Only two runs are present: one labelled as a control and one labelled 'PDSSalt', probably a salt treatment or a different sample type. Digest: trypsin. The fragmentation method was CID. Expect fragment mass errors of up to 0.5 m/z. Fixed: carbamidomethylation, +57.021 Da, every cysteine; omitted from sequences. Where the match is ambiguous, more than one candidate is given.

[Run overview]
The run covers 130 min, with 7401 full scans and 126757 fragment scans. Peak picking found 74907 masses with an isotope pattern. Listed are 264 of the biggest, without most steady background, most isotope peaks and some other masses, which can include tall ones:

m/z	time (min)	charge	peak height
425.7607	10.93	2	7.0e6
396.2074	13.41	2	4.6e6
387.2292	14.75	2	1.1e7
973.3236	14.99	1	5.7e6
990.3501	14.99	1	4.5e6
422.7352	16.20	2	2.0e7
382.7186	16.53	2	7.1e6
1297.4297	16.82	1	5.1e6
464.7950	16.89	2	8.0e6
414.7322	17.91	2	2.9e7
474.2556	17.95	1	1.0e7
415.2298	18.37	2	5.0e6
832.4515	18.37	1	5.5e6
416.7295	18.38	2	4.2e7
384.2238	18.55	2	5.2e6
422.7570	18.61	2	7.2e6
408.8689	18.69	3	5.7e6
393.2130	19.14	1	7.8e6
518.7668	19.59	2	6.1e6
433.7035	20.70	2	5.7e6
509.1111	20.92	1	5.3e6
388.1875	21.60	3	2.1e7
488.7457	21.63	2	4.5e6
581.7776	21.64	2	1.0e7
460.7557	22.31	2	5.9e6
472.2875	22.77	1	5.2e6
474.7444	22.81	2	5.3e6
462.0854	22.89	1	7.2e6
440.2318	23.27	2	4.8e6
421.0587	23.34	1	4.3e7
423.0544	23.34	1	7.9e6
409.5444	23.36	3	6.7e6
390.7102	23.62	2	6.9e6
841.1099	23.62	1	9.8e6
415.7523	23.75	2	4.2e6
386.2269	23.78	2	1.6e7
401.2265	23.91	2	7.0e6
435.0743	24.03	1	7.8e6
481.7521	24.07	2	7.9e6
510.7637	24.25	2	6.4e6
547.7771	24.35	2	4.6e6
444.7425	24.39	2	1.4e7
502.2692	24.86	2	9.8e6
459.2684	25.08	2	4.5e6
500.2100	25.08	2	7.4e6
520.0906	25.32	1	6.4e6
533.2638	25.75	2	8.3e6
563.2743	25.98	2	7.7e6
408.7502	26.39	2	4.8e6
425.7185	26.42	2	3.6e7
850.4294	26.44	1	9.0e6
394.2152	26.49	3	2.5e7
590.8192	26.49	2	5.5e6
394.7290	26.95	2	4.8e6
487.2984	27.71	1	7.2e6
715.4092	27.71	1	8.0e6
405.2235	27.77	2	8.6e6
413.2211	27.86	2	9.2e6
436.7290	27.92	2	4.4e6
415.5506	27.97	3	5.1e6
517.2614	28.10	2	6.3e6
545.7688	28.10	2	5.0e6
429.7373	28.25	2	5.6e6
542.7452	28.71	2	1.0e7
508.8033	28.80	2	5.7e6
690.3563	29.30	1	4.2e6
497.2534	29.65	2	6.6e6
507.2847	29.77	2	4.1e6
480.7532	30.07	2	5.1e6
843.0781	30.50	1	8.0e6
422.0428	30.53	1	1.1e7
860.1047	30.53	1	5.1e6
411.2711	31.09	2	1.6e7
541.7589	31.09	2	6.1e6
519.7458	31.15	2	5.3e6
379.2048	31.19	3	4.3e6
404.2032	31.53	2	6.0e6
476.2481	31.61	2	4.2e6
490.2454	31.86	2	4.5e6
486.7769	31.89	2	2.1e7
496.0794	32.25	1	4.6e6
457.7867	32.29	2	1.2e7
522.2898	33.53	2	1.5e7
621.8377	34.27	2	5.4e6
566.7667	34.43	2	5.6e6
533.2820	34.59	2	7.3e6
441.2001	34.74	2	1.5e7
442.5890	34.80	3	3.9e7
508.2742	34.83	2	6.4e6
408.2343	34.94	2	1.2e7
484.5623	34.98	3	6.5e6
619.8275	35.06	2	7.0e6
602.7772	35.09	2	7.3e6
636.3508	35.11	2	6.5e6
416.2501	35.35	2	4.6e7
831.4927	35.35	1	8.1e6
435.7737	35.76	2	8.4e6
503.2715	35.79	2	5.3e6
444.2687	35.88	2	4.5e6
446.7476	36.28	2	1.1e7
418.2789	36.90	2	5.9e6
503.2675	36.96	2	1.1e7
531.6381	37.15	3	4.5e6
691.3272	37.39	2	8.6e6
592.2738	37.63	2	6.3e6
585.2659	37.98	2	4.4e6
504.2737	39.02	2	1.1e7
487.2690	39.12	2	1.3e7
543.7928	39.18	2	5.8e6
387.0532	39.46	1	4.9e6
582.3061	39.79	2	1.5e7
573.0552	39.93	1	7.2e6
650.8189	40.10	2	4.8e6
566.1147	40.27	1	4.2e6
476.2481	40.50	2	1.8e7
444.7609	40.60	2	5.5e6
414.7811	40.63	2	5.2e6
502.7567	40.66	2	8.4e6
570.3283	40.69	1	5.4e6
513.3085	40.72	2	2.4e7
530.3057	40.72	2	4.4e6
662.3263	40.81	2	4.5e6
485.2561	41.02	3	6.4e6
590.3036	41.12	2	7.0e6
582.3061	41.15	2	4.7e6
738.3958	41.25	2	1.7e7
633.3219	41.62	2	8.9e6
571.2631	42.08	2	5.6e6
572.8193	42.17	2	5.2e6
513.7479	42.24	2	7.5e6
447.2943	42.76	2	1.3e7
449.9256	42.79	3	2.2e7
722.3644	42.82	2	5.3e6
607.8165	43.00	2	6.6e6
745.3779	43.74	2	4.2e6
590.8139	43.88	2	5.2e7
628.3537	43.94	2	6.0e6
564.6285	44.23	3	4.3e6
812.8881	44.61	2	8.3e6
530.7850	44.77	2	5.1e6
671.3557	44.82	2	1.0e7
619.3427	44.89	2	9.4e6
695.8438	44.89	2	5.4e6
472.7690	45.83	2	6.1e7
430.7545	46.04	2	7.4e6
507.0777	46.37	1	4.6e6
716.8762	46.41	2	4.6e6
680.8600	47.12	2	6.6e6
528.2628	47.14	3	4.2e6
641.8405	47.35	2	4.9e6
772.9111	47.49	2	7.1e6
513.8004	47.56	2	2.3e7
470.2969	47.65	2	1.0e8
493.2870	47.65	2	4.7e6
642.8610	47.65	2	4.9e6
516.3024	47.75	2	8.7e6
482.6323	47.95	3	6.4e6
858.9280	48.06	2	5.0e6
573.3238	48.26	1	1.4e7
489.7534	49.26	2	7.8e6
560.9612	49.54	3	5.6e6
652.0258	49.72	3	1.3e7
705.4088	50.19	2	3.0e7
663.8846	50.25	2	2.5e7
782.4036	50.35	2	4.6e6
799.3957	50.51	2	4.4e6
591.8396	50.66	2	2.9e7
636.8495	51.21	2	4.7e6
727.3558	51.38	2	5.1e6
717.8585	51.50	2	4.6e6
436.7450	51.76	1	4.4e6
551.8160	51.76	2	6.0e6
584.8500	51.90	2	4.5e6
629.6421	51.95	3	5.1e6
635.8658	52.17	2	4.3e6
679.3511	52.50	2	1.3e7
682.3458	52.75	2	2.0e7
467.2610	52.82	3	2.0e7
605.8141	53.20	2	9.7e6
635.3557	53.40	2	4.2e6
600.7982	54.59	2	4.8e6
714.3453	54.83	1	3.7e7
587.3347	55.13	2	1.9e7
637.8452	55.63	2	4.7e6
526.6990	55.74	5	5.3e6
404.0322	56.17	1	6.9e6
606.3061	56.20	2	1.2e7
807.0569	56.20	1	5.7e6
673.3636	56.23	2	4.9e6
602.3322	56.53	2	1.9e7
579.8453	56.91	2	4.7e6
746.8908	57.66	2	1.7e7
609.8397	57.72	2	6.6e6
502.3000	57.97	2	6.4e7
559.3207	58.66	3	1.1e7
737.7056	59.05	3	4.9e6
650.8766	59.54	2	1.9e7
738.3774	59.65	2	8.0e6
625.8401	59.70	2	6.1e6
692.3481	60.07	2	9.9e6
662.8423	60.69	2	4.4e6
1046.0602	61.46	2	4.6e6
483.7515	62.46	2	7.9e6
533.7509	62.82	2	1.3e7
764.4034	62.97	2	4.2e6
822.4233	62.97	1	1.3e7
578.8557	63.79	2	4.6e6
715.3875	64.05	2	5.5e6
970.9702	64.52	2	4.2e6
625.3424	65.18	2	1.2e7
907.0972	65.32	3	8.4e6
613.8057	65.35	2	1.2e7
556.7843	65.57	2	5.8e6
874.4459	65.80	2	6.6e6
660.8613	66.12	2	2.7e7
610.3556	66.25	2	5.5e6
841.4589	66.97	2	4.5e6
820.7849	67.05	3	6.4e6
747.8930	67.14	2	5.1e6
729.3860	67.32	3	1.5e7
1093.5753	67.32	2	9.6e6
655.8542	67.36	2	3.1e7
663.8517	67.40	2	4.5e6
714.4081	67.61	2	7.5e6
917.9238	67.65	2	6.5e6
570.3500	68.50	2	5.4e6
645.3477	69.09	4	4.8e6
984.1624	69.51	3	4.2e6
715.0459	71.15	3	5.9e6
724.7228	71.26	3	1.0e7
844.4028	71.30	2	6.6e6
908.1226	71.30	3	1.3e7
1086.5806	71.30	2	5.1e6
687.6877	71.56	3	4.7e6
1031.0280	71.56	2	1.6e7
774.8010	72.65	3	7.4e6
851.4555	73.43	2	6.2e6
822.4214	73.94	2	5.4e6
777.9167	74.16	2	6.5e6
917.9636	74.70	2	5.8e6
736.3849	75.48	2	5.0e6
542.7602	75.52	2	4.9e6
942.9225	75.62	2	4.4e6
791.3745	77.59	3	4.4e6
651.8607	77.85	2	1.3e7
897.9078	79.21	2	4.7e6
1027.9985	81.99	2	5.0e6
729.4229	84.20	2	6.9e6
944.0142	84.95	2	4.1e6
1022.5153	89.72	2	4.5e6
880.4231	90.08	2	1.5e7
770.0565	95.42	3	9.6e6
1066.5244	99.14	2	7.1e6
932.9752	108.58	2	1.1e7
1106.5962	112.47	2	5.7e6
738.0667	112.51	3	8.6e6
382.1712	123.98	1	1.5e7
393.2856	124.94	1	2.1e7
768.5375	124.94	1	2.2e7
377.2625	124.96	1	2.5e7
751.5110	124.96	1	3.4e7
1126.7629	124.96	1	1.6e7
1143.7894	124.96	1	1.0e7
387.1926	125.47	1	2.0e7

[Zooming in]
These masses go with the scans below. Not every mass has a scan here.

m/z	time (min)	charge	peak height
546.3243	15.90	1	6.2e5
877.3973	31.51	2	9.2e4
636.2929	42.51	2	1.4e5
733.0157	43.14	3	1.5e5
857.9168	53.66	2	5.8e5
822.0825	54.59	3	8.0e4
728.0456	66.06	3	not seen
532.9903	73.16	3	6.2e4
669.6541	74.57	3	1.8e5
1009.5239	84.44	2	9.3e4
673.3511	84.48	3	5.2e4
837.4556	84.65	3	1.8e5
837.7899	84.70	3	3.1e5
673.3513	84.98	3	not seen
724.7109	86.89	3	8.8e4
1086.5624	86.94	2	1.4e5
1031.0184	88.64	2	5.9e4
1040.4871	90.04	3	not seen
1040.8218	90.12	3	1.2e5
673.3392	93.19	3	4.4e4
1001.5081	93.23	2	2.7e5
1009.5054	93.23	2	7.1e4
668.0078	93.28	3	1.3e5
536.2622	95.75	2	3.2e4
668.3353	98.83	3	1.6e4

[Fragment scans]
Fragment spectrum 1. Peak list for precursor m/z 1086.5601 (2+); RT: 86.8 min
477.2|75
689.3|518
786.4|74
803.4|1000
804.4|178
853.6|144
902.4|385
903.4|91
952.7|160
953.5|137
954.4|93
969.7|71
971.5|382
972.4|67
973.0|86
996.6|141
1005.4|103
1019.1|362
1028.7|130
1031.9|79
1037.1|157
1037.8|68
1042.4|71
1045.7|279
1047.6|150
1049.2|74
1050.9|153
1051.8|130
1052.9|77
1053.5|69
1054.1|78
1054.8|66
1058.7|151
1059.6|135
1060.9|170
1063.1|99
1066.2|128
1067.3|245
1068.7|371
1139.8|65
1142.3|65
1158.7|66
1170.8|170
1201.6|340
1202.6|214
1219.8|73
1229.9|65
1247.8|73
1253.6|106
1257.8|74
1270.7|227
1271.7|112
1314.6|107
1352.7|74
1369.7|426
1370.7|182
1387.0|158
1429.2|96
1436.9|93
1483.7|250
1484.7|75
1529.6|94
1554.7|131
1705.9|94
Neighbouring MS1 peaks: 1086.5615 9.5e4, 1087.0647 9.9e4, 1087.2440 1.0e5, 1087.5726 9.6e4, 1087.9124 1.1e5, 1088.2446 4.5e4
Candidate peptides:
- MLAVLDTNILWVNPDCGLK (probable, 90%)
Labelled peaks:
y4+ 477.2
y6+ +PD 689.3
y7+ +N 803.4
y8+ +V 902.4
y10+ +LW 1201.6
y11+ +I 1314.6
b9+ 971.5
b11+ +LW 1270.7
b12+ +V 1369.7
b13+ +N 1483.7
y7-NH3+ 786.4
b11-NH3+ 1253.6
b12-NH3+ 1352.7
y7+ isotope 804.4
y8+ isotope 903.4
b9+ isotope 972.4
y10+ isotope 1202.6
b11+ isotope 1271.7
b12+ isotope 1370.7
b13+ isotope 1484.7

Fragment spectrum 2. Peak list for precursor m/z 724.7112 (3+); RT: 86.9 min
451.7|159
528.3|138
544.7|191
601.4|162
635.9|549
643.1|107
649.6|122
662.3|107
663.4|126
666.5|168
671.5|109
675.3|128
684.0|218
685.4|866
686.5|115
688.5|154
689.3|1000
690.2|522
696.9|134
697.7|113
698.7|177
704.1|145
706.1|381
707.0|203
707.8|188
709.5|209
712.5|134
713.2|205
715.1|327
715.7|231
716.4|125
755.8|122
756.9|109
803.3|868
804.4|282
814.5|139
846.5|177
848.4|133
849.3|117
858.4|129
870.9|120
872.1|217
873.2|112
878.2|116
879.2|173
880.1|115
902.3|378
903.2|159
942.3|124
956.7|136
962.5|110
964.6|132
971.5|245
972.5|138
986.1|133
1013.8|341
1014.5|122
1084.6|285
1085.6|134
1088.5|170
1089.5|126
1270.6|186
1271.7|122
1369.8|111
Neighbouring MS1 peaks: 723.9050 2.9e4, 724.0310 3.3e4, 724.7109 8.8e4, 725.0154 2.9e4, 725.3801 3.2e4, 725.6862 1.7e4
The same neutral mass as scan 1, in a different charge state and at about the same time. The peaks in common include scan 1's b9+, b11+, b12+, y6+, y7+ and y8+.
Candidate peptides:
- MLAVLDTNILWVNPDCGLK (secure, 99%)
Labelled peaks:
y6+ 689.3
y7+ +N 803.3
y8+ +V 902.3
y8++ 451.7
y9+ +W 1088.5
y9++ 544.7
y10++ +L 601.4
y12++ +NI 715.1
y17++ 964.6
b5+ 528.3
b8+ +DTN 858.4
b9+ +I 971.5
b10+ +L 1084.6
b11+ +W 1270.6
b11++ 635.9
b12+ +V 1369.8
b12++ 685.4
b15++ +NPD 848.4
b18++ +CGL 1013.8
a7+ 716.4
y6+ isotope 690.2
y7+ isotope 804.4
y8+ isotope 903.2
b9+ isotope 972.5
b10+ isotope 1085.6
y9+ isotope 1089.5
b11+ isotope 1271.7

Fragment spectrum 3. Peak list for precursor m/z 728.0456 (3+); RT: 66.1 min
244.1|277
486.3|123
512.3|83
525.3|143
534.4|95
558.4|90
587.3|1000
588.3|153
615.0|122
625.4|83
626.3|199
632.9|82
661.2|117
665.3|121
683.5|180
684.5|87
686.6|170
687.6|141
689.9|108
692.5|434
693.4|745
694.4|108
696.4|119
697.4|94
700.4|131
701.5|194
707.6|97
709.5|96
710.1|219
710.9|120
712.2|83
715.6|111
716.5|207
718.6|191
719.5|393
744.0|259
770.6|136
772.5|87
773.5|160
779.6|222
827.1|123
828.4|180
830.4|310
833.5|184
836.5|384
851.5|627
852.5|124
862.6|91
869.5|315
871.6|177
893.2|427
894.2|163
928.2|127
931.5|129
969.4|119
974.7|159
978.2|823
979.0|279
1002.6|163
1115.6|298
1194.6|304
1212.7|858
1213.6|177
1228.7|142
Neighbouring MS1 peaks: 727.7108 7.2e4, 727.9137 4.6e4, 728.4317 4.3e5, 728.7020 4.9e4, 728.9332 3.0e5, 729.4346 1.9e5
Candidate peptides:
- LLGLIQDVCTVESGPHLDSK at M+1 (probable, 90%)
Labelled peaks:
y6+ 696.4
y9+ +ESG 969.4
y12++ +CTV 665.3
y14++ +DV 772.5
y15++ +Q 836.5
y16++ +I 893.2
y18++ +GL 978.2
b11+ 1212.7
b18++ 974.7
b16-H2O++ 851.5
b11+ isotope 1213.6

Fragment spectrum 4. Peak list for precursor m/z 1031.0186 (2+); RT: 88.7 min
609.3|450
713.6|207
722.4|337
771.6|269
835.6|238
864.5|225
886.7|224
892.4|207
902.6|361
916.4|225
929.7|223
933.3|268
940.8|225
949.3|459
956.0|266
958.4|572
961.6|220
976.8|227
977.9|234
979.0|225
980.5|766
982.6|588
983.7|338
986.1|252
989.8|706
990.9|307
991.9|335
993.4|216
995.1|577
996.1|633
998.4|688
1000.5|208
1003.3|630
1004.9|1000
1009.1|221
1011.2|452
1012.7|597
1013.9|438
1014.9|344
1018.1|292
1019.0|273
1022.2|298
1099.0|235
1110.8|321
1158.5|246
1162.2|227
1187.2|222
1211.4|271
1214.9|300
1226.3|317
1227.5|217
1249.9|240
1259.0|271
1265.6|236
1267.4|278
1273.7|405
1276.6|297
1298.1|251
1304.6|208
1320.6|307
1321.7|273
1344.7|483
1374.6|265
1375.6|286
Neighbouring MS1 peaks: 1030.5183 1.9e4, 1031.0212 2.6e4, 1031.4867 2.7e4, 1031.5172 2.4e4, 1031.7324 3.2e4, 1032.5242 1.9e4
Candidate peptides:
- NTGSDLEAYQFLITLYGR (probable, 90%)
Labelled peaks:
y5+ 609.3
y6+ +I 722.4
y7+ +L 835.6
y8+ +F 982.6
y9+ +Q 1110.8
y10+ +Y 1273.7
y11+ +A 1344.7
b9-H2O+ 933.3
p-H2O++ 1022.2
y8+ isotope 983.7

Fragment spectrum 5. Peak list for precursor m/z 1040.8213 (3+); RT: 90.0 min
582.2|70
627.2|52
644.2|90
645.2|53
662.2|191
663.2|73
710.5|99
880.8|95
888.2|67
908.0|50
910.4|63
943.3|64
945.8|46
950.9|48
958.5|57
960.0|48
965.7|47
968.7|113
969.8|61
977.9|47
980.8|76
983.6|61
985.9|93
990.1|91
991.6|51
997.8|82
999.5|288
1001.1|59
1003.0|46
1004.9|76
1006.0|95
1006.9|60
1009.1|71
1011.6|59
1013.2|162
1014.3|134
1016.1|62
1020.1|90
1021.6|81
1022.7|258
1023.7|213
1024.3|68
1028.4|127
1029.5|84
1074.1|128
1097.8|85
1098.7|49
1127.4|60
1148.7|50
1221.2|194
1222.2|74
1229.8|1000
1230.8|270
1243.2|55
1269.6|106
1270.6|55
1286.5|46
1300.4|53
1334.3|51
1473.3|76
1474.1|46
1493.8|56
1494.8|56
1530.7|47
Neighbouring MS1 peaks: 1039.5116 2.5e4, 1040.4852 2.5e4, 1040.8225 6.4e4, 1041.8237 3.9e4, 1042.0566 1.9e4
Candidate peptides:
- SSVCDIPPTGLSMASTFVGNSTSIQEMFR at M+1 (probable, 90%)
Labelled peaks:
y4+ 582.2
y5+ +Q 710.5
y7+ +SI 910.4
y16++ 888.2
y23++ 1229.8
b6+ 662.2
b26++ 1334.3
b6-H2O+ 644.2
y11+ or b25++ 1269.6
b6+ isotope 663.2

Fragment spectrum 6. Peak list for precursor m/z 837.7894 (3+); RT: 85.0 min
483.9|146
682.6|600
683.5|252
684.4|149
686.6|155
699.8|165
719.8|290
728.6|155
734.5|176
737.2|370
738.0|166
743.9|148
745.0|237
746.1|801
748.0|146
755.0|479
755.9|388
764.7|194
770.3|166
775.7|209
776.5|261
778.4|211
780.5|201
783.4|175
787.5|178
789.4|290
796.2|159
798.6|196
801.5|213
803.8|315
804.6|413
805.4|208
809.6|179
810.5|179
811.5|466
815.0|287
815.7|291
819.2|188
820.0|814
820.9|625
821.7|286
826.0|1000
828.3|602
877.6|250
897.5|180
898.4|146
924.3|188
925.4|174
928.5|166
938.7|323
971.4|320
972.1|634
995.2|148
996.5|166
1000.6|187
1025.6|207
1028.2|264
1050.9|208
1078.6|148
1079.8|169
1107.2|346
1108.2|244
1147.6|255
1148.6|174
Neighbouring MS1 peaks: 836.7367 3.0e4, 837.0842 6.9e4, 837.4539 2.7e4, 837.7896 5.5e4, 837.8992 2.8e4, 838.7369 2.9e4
Candidate peptides:
- LAIGTLSTDKFPQIQFDLVFEK at M+1 (secure, 99%)
Labelled peaks:
y7+ 897.5
y8+ +Q 1025.6
y11++ +PQI 682.6
y13++ +KF 820.0
y14++ +D 877.6
y16++ +ST 971.4
y17++ +L 1028.2
y18++ +T 1078.6
y19++ +G 1107.2
b10+ 1000.6
b11+ +F 1147.6
b17++ 938.7
b18++ +L 995.2
b11+ isotope 1148.6

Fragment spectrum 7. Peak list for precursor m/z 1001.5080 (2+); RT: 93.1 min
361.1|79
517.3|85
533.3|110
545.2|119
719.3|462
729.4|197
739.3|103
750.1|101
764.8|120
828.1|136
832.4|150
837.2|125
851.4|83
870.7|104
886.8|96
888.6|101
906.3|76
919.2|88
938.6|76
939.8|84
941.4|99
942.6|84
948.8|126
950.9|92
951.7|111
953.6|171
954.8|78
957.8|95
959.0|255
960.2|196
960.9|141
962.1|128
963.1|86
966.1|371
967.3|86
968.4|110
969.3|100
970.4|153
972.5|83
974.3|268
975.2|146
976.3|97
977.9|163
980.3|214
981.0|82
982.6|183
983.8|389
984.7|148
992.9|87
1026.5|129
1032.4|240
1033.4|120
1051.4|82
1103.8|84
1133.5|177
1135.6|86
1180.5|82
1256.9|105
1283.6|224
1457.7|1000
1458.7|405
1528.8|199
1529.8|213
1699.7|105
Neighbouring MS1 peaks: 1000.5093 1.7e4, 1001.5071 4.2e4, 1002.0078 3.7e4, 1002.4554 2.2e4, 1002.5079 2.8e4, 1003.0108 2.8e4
Candidate peptides:
- MNDIAPNLTSLIGEMVGAR (secure, 99%)
Labelled peaks:
y5+ 533.3
y7+ +GE 719.3
y8+ +I 832.4
y10+ +SL 1032.4
y11+ +T 1133.5
y14+ +PNL 1457.7
y14++ 729.4
y15+ +A 1528.8
y15++ 764.8
b3+ +MND 361.1
b5+ +IA 545.2
b9+ 970.4
b12+ +SLI 1283.6
b16+ 1699.7
b7-NH3+ 739.3
b8-H2O+ 851.4
y10+ isotope 1033.4
y14+ isotope 1458.7
y15+ isotope 1529.8

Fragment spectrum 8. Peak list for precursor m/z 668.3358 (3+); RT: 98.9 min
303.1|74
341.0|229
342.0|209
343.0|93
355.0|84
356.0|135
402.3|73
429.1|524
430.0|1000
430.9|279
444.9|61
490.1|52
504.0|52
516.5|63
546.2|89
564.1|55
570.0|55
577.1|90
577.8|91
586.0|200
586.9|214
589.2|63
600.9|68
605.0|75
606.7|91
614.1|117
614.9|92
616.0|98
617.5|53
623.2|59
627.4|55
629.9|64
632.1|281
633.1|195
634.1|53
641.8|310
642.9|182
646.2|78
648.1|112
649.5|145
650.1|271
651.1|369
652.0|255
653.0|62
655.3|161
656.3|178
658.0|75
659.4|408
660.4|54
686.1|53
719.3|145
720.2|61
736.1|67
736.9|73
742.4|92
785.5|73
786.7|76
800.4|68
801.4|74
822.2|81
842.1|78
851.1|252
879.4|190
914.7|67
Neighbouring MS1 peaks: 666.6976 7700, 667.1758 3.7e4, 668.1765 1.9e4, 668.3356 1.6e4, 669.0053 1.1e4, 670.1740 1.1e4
Candidate peptides:
- MNDIAPN(deam)LTSLIGEMVGAR (outside chance, 30%)
- MN(deam)DIAPNLTSLIGEMVGAR (outside chance, 10%)
The doubt is over which residue is modified.
Labelled peaks (top candidate):
y3+ +GAR 303.1
y4+ +V 402.3
y7+ +GEM 719.3
y16++ 822.2
b15++ 801.4
b16++ +V 851.1
b17++ or y17++ 879.4
y7+ isotope 720.2

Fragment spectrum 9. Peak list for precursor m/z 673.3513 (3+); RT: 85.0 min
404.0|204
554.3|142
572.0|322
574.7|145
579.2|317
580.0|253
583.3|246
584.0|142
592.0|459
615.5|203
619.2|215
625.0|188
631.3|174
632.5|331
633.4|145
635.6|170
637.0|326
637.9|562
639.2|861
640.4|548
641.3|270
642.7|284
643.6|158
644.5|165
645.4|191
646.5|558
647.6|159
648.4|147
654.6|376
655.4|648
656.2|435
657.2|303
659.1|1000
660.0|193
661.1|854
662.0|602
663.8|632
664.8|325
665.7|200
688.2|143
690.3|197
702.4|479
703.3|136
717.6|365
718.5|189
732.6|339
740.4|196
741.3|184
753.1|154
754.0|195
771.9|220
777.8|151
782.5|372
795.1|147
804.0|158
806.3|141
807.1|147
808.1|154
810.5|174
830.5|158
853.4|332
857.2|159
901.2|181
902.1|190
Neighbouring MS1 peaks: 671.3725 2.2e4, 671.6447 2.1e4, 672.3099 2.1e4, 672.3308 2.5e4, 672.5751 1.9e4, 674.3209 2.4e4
Candidate peptides:
- AATDPVFPPGIVDVYGIMR (probable, 90%)
Labelled peaks:
y5+ 639.2
y7+ +DV 853.4
y12++ 659.1
y13++ +F 732.6
y15++ +PV 830.5
b7+ 702.4
b12++ 583.3
b14++ +DV 690.3
b15++ +Y 771.9
b17++ +GI 857.2
b7+ isotope 703.3

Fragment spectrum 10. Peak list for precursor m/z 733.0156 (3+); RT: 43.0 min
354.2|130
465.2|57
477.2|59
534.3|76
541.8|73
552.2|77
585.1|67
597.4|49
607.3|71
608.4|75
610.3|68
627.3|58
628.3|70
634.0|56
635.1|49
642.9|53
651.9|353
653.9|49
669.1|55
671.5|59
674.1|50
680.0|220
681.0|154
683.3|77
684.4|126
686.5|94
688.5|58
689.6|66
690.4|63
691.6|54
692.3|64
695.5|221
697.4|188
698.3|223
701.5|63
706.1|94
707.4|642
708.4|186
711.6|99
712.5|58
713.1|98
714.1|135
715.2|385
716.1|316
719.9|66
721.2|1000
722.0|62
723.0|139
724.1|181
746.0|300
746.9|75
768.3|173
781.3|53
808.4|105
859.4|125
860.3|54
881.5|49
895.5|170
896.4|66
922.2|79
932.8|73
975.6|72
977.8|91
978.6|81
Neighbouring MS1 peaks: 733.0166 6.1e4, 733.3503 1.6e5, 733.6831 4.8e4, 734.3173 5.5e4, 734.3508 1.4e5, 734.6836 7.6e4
Candidate peptides:
- TLRPEPCVEGYSTPGGYSAR (probable, 90%)
Labelled peaks:
y6+ 610.3
y7+ +P 707.4
y8+ +T 808.4
y9+ +S 895.5
b5+ 597.4
b11++ 651.9
b12++ +S 695.5
b13++ +T 746.0
b12-H2O++ 686.5
b3-NH3+ or y7++ 354.2
y7+ isotope 708.4
y9+ isotope 896.4

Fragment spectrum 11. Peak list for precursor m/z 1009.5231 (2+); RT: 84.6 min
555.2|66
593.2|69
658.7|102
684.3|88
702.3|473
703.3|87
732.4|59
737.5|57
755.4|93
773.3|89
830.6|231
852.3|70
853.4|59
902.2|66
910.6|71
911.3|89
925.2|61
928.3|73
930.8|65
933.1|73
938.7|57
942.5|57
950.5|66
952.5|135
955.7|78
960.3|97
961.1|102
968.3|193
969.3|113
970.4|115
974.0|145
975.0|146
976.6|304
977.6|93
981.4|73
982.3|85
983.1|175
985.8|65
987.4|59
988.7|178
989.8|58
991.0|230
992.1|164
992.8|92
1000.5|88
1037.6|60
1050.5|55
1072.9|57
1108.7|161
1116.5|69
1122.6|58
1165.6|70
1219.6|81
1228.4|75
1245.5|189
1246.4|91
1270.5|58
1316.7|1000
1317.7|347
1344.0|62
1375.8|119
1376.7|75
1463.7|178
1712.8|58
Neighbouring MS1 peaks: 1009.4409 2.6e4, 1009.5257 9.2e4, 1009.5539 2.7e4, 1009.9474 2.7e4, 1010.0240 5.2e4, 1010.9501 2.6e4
Same neutral mass as scan 9, at another charge and at about the same time. Recurring here: that scan's b7+, y12++, y13++ and y15++.
Candidate peptides:
- AATDPVFPPGIVDVYGIMR (secure, 99%)
Labelled peaks:
y8+ 952.5
y10+ +GI 1122.6
y11+ +P 1219.6
y12+ +P 1316.7
y12++ 658.7
y13+ +F 1463.7
y13++ 732.4
y15++ +PV 830.6
y17++ +TD 938.7
y18++ +A 974.0
b6+ 555.2
b7+ +F 702.3
b12+ 1165.6
b17+ 1712.8
b7-H2O+ 684.3
p-H2O++ 1000.5
b7+ isotope 703.3
y12+ isotope 1317.7

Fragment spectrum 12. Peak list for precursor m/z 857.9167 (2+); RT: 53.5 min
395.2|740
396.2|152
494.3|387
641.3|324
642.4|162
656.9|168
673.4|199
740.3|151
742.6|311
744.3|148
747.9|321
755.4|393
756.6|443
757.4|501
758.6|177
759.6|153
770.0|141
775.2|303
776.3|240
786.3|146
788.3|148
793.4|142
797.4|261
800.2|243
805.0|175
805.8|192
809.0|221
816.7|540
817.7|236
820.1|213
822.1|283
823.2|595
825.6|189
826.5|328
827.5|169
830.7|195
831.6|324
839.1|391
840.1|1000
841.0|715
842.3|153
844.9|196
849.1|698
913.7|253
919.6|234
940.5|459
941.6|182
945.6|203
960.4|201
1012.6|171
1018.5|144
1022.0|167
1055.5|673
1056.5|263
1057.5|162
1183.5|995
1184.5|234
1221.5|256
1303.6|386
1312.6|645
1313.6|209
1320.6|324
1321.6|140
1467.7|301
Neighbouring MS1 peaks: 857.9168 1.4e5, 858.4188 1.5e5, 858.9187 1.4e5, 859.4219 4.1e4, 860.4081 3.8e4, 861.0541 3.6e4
Candidate peptides:
- TTSLEQDNANFVFTK (secure, 99%)
Labelled peaks:
y3+ +FTK 395.2
y4+ +V 494.3
y5+ +F 641.3
y6+ +N 755.4
y7+ +A 826.5
y8+ +N 940.5
y9+ +D 1055.5
y10+ +Q 1183.5
y11+ +E 1312.6
y11++ 656.9
b7+ 775.2
b9+ +NA 960.4
b11+ +NF 1221.5
b12+ +V 1320.6
b13+ +F 1467.7
b12-NH3+ 1303.6
p-H2O++ 849.1
y3+ isotope 396.2
y7+ isotope 827.5
y8+ isotope 941.6
y10+ isotope 1184.5
y11+ isotope 1313.6
b12+ isotope 1321.6

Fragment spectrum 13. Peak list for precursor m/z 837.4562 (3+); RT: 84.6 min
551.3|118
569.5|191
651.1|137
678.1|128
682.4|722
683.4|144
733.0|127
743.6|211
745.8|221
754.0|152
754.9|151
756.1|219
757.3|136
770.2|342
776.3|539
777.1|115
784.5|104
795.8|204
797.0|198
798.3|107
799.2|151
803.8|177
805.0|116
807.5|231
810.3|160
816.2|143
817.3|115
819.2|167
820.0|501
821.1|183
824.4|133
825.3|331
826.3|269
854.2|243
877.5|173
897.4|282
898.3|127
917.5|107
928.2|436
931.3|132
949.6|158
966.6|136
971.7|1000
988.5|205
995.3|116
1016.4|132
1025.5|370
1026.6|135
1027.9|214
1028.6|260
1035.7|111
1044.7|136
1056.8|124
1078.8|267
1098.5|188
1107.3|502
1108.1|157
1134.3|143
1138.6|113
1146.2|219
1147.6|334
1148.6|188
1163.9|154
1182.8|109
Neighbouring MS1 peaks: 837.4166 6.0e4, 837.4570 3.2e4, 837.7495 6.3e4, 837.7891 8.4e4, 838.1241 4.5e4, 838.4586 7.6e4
Candidate peptides:
- LAIGTLSTDKFPQIQFDLVFEK (secure, 99%)
Labelled peaks:
y7+ 897.4
y8+ +Q 1025.5
y9+ +I 1138.6
y11++ +PQ 682.4
y12++ +F 756.1
y13++ +K 820.0
y14++ +D 877.5
y15++ +T 928.2
y16++ +S 971.7
y18++ +TL 1078.8
y19++ +G 1107.3
y20++ +I 1163.9
y20+++ 776.3
b6+ 569.5
b11+ 1147.6
b14++ +PQI 743.6
b15++ +Q 807.5
b18++ +FDL 995.3
b19++ +V 1044.7
b21++ +FE 1182.8
y7+ isotope 898.3
y8+ isotope 1026.6
b11+ isotope 1148.6

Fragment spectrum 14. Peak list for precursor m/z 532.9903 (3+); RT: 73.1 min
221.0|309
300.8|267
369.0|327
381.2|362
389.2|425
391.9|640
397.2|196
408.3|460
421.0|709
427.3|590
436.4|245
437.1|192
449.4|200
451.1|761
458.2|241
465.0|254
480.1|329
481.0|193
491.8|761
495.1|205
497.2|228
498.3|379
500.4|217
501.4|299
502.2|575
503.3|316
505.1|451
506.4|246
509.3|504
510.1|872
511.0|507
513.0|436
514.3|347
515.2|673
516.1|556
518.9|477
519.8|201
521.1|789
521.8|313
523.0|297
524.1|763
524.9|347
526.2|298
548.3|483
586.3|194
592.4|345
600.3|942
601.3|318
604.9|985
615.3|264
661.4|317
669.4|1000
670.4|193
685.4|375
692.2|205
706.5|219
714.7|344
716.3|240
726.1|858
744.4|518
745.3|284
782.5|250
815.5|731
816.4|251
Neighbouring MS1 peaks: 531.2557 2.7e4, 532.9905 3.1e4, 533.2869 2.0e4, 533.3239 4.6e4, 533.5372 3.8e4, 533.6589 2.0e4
Candidate peptides:
- KEQVALIAELLLEK (secure, 99%)
Labelled peaks:
y3+ +LEK 389.2
y4+ +L 502.2
y5+ +L 615.3
y6+ +E 744.4
y7+ +A 815.5
y7++ 408.3
y8++ +I 465.0
b7+ 782.5
b7++ 391.9
b8++ +A 427.3
b9++ +E 491.8
b10++ +L 548.3
b11++ +L 604.9
b12++ +L 661.4
b13++ +E 726.1
y6+ isotope 745.3
y7+ isotope 816.4

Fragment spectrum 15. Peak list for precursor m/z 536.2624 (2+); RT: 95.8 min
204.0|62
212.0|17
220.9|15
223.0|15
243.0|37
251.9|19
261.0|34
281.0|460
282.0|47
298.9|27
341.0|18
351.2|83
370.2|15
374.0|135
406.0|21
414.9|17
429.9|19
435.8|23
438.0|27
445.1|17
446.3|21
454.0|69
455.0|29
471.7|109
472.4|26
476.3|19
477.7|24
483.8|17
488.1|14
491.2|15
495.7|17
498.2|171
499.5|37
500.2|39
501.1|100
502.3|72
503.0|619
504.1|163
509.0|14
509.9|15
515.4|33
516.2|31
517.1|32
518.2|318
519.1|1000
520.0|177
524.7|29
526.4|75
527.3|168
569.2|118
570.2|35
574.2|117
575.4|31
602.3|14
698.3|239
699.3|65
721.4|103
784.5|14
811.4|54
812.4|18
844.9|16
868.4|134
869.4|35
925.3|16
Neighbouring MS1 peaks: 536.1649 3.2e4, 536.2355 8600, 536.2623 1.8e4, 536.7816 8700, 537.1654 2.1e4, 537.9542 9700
Candidate peptides:
- (ac)-SMLEAFFGK (secure, 99%)
Labelled peaks:
y2+ +GK 204.0
y3+ +F 351.2
y4+ +F 498.2
y5+ +A 569.2
y6+ +E 698.3
y7+ +L 811.4
y8++ +M 471.7
b2+ +(ac)-SM 261.0
b3+ +L 374.0
b4+ +E 503.0
b5+ +A 574.2
b6+ +F 721.4
b7+ +F 868.4
b2-H2O+ 243.0
p-H2O++ 527.3
b4+ isotope 504.1
y5+ isotope 570.2
y6+ isotope 699.3
y7+ isotope 812.4
b7+ isotope 869.4

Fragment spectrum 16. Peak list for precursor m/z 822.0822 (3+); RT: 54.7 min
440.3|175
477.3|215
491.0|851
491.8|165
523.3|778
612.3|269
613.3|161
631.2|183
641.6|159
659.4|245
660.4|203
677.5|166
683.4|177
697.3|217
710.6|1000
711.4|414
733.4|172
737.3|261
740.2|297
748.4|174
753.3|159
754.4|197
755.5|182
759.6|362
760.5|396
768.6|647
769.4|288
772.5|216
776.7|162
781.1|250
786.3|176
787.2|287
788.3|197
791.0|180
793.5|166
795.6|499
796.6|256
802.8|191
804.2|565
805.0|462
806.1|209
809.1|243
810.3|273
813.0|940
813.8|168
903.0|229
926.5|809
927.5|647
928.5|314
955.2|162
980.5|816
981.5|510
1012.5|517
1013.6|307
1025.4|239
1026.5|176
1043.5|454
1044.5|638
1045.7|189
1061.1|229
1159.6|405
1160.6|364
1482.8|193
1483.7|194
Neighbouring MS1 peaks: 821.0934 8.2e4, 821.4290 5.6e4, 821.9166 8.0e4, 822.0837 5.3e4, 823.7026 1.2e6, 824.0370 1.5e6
Candidate peptides:
- TVEAIEETAVPAAAEPEAAPAAEPK at M+2 (probable, 90%)
Labelled peaks:
y6+ 612.3
y7+ +A 683.4
y8+ +A 754.4
y10+ +PE 980.5
y10++ 491.0
y15++ 710.6
y17++ +AV 795.6
b7+ 772.5
b10+ +TAV 1043.5
b14++ 677.5
b15+ +E 1482.8
b22++ 1045.7
y8-NH3+ 737.3
b10-H2O+ 1025.4
y10+ isotope 981.5
b10-H2O+ isotope 1026.5
b15+ isotope 1483.7

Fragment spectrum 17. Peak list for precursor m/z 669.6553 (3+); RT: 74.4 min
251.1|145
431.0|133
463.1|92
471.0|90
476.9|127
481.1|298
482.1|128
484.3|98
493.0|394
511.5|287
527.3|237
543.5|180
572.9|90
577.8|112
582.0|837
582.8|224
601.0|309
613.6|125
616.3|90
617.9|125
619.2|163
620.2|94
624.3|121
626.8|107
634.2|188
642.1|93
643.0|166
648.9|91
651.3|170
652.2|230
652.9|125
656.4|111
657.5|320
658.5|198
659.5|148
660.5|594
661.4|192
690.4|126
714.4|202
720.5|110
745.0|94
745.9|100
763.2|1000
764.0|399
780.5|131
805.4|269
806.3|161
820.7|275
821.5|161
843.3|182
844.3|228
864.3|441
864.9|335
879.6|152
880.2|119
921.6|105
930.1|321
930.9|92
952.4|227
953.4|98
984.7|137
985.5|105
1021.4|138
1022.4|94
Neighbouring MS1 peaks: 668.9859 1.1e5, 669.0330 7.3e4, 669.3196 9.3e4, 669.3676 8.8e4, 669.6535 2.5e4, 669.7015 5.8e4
Candidate peptides:
- DYSDPPPAPLFDAEELTK at M+2 (secure, 99%)
Labelled peaks:
y5+ 619.2
y6+ +A 690.4
y7+ +D 805.4
y8+ +F 952.4
y10++ +PL 582.0
y13++ +PPA 714.4
y14++ +P 763.2
y15++ +D 820.7
y16++ +S 864.3
b4+ 481.1
b8+ 843.3
b10++ +PL 527.3
b11++ +F 601.0
b16++ 879.6
b17++ +T 930.1
b4-H2O+ 463.1
a2+ 251.1
b4+ isotope 482.1
y7+ isotope 806.3
y8+ isotope 953.4

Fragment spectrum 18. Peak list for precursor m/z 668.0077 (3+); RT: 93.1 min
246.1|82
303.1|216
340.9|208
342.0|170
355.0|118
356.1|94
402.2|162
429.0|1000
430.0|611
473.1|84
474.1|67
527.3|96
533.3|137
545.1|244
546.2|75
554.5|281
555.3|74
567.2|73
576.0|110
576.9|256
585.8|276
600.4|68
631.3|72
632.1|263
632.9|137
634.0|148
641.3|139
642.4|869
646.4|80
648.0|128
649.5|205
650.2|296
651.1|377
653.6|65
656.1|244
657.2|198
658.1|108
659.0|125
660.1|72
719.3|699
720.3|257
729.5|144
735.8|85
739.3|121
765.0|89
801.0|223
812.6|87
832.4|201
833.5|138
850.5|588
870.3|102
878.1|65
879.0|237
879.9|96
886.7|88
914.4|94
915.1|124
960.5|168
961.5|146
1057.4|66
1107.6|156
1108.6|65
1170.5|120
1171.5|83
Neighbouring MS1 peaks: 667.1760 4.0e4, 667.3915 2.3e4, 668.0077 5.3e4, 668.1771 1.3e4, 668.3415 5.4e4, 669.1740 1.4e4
Same neutral mass as scan 7, in a different charge state and at about the same time. Shared peaks include that scan's b5+, y5+, y7+, y8+, y14++ and y15++.
Candidate peptides:
- MNDIAPNLTSLIGEMVGAR (secure, 99%)
Labelled peaks:
y2+ +AR 246.1
y3+ +G 303.1
y4+ +V 402.2
y5+ +M 533.3
y7+ +GE 719.3
y8+ +I 832.4
y9++ +L 473.1
y11++ +TS 567.2
y14++ +PNL 729.5
y15++ +A 765.0
b5+ 545.1
b10+ 1057.4
b11+ +L 1170.5
b11++ 585.8
b12++ +I 642.4
b14++ +GE 735.8
b15++ +M 801.0
b16++ +V 850.5
b18++ +GA 914.4
y16-H2O++ 812.6
b7-NH3+ 739.3
b11-H2O++ 576.9
b17++ or y17++ 879.0
b5+ isotope 546.2
y7+ isotope 720.3
y8+ isotope 833.5
b11+ isotope 1171.5

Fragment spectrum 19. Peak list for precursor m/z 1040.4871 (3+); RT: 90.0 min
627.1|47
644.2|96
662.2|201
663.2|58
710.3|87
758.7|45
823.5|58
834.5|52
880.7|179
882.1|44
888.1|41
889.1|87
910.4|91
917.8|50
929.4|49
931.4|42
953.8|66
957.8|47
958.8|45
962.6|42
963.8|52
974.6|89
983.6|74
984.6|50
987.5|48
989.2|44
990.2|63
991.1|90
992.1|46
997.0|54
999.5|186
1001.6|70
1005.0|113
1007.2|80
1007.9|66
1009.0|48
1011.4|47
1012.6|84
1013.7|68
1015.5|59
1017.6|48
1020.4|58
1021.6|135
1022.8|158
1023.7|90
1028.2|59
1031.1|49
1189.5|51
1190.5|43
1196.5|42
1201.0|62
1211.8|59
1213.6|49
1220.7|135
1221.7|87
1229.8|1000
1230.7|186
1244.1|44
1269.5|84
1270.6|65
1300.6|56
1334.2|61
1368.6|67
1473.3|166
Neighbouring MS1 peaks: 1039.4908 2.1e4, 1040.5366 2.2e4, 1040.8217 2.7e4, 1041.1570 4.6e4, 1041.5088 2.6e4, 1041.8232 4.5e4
Candidate peptides:
- SSVCDIPPTGLSMASTFVGNSTSIQEMFR (probable, 90%)
Labelled peaks:
y5+ 710.3
y6+ +I 823.5
y7+ +S 910.4
y11+ 1269.5
y12+ +V 1368.6
y16++ 888.1
y18++ +SM 997.0
y23++ 1229.8
b6+ 662.2
b26++ 1334.2
y23-H2O++ 1220.7
b6-H2O+ 644.2
y27++ or b28++ 1473.3
b6+ isotope 663.2
y11+ isotope 1270.6

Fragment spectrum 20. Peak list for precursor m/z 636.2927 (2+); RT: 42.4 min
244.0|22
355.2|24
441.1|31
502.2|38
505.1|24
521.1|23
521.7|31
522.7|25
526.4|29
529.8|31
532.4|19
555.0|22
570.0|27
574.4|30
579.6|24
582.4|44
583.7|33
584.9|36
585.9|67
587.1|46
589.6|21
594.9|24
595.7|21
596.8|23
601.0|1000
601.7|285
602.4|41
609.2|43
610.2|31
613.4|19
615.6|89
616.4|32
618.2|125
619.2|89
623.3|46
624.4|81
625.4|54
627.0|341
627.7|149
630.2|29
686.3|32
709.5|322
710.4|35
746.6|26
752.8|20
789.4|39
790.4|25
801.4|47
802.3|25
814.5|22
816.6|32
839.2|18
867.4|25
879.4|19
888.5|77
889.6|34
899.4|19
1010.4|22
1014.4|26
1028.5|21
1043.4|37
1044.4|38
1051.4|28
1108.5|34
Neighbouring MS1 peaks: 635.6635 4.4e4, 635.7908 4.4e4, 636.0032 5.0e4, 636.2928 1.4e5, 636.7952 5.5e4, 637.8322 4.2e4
Candidate peptides:
- YGYSDALEEPK (secure, 99%)
Labelled peaks:
y2+ +PK 244.0
y4+ +EE 502.2
y5+ +L 615.6
y6+ +A 686.3
y7+ +D 801.4
y8+ +S 888.5
y9+ +Y 1051.4
y10+ +G 1108.5
b8+ 899.4
b9+ +E 1028.5
y3-H2O+ 355.2
b9-H2O+ 1010.4
p-H2O++ 627.0
y5+ isotope 616.4
y7+ isotope 802.3
y8+ isotope 889.6

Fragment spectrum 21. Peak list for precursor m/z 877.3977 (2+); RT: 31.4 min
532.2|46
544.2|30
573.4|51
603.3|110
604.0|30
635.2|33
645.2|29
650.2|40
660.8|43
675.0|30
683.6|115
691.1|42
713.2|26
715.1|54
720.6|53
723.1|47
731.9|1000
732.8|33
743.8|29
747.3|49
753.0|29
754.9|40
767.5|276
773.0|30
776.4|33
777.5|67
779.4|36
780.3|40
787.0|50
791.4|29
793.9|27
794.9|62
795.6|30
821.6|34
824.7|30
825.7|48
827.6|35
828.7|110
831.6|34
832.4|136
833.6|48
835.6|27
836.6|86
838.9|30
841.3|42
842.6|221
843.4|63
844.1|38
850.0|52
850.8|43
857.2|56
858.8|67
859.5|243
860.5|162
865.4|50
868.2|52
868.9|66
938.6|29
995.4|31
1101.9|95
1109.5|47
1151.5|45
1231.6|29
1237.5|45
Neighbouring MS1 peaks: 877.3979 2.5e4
Candidate peptides:
- GYAPQQNYTQAGQDGR (secure, 99%)
Labelled peaks:
y5+ 532.2
y6+ +A 603.3
y8+ +TQ 832.4
y10+ +NY 1109.5
y11+ +Q 1237.5
y12++ +Q 683.6
y13++ +P 731.9
y14++ +A 767.5
b6+ 645.2
b10+ 1151.5
y8+ isotope 833.6

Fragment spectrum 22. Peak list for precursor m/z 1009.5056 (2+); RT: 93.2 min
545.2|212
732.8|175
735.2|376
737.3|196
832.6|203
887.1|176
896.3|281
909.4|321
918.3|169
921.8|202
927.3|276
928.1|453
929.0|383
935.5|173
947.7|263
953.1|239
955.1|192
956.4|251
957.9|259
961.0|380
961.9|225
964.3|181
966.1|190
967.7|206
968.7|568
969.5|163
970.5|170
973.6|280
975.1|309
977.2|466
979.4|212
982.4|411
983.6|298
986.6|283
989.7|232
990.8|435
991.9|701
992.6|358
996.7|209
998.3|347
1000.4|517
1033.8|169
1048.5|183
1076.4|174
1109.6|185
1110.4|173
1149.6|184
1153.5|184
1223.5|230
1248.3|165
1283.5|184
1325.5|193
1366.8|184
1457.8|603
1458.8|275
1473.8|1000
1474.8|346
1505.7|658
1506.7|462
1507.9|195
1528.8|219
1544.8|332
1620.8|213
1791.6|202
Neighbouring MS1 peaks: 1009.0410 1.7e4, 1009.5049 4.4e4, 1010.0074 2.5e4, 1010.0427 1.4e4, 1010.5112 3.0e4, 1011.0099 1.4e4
Against scan 7, this peptide measures about 16.00 Da heavier. Shared peaks include that scan's b5+, b9+ and b12+. Shifted by that mass, divided by the ion's charge: that scan's y7+ to 735.2, y10+ to 1048.5, y11+ to 1149.6, y14+ to 1473.8, y14++ to 737.3.
Candidate peptides:
- MNDIAPNLTSLIGEM(ox)VGAR (probable, 90%)
Labelled peaks:
y7+ 735.2
y10+ +SLI 1048.5
y11+ +T 1149.6
y14+ +PNL 1473.8
y14++ 737.3
y15+ +A 1544.8
y17++ +DI 887.1
b5+ 545.2
b9+ 970.5
b12+ +SLI 1283.5
b11-NH3+ 1153.5
p-H2O++ 1000.4
y14+ isotope 1474.8

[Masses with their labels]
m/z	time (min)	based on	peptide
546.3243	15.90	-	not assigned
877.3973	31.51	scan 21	GYAPQQNYTQAGQDGR
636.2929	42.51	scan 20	YGYSDALEEPK
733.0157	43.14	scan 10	TLRPEPCVEGYSTPGGYSAR
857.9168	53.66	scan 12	TTSLEQDNANFVFTK
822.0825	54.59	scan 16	TVEAIEETAVPAAAEPEAAPAAEPK at M+2
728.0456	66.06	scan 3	LLGLIQDVCTVESGPHLDSK at M+1
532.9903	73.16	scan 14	KEQVALIAELLLEK
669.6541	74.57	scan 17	DYSDPPPAPLFDAEELTK at M+2
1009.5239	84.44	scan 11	AATDPVFPPGIVDVYGIMR
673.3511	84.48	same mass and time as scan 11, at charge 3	AATDPVFPPGIVDVYGIMR
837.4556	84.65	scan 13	LAIGTLSTDKFPQIQFDLVFEK
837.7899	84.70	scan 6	LAIGTLSTDKFPQIQFDLVFEK at M+1
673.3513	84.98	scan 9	AATDPVFPPGIVDVYGIMR
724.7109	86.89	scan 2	MLAVLDTNILWVNPDCGLK
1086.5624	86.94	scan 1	MLAVLDTNILWVNPDCGLK
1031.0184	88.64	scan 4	NTGSDLEAYQFLITLYGR
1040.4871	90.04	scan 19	SSVCDIPPTGLSMASTFVGNSTSIQEMFR
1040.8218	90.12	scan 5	SSVCDIPPTGLSMASTFVGNSTSIQEMFR at M+1
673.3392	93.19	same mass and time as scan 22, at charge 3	MNDIAPNLTSLIGEM(ox)VGAR
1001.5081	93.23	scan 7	MNDIAPNLTSLIGEMVGAR
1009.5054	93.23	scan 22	MNDIAPNLTSLIGEM(ox)VGAR
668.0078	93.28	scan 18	MNDIAPNLTSLIGEMVGAR
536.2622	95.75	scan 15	(ac)-SMLEAFFGK
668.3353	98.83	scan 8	MNDIAPN(deam)LTSLIGEMVGAR (only a guess)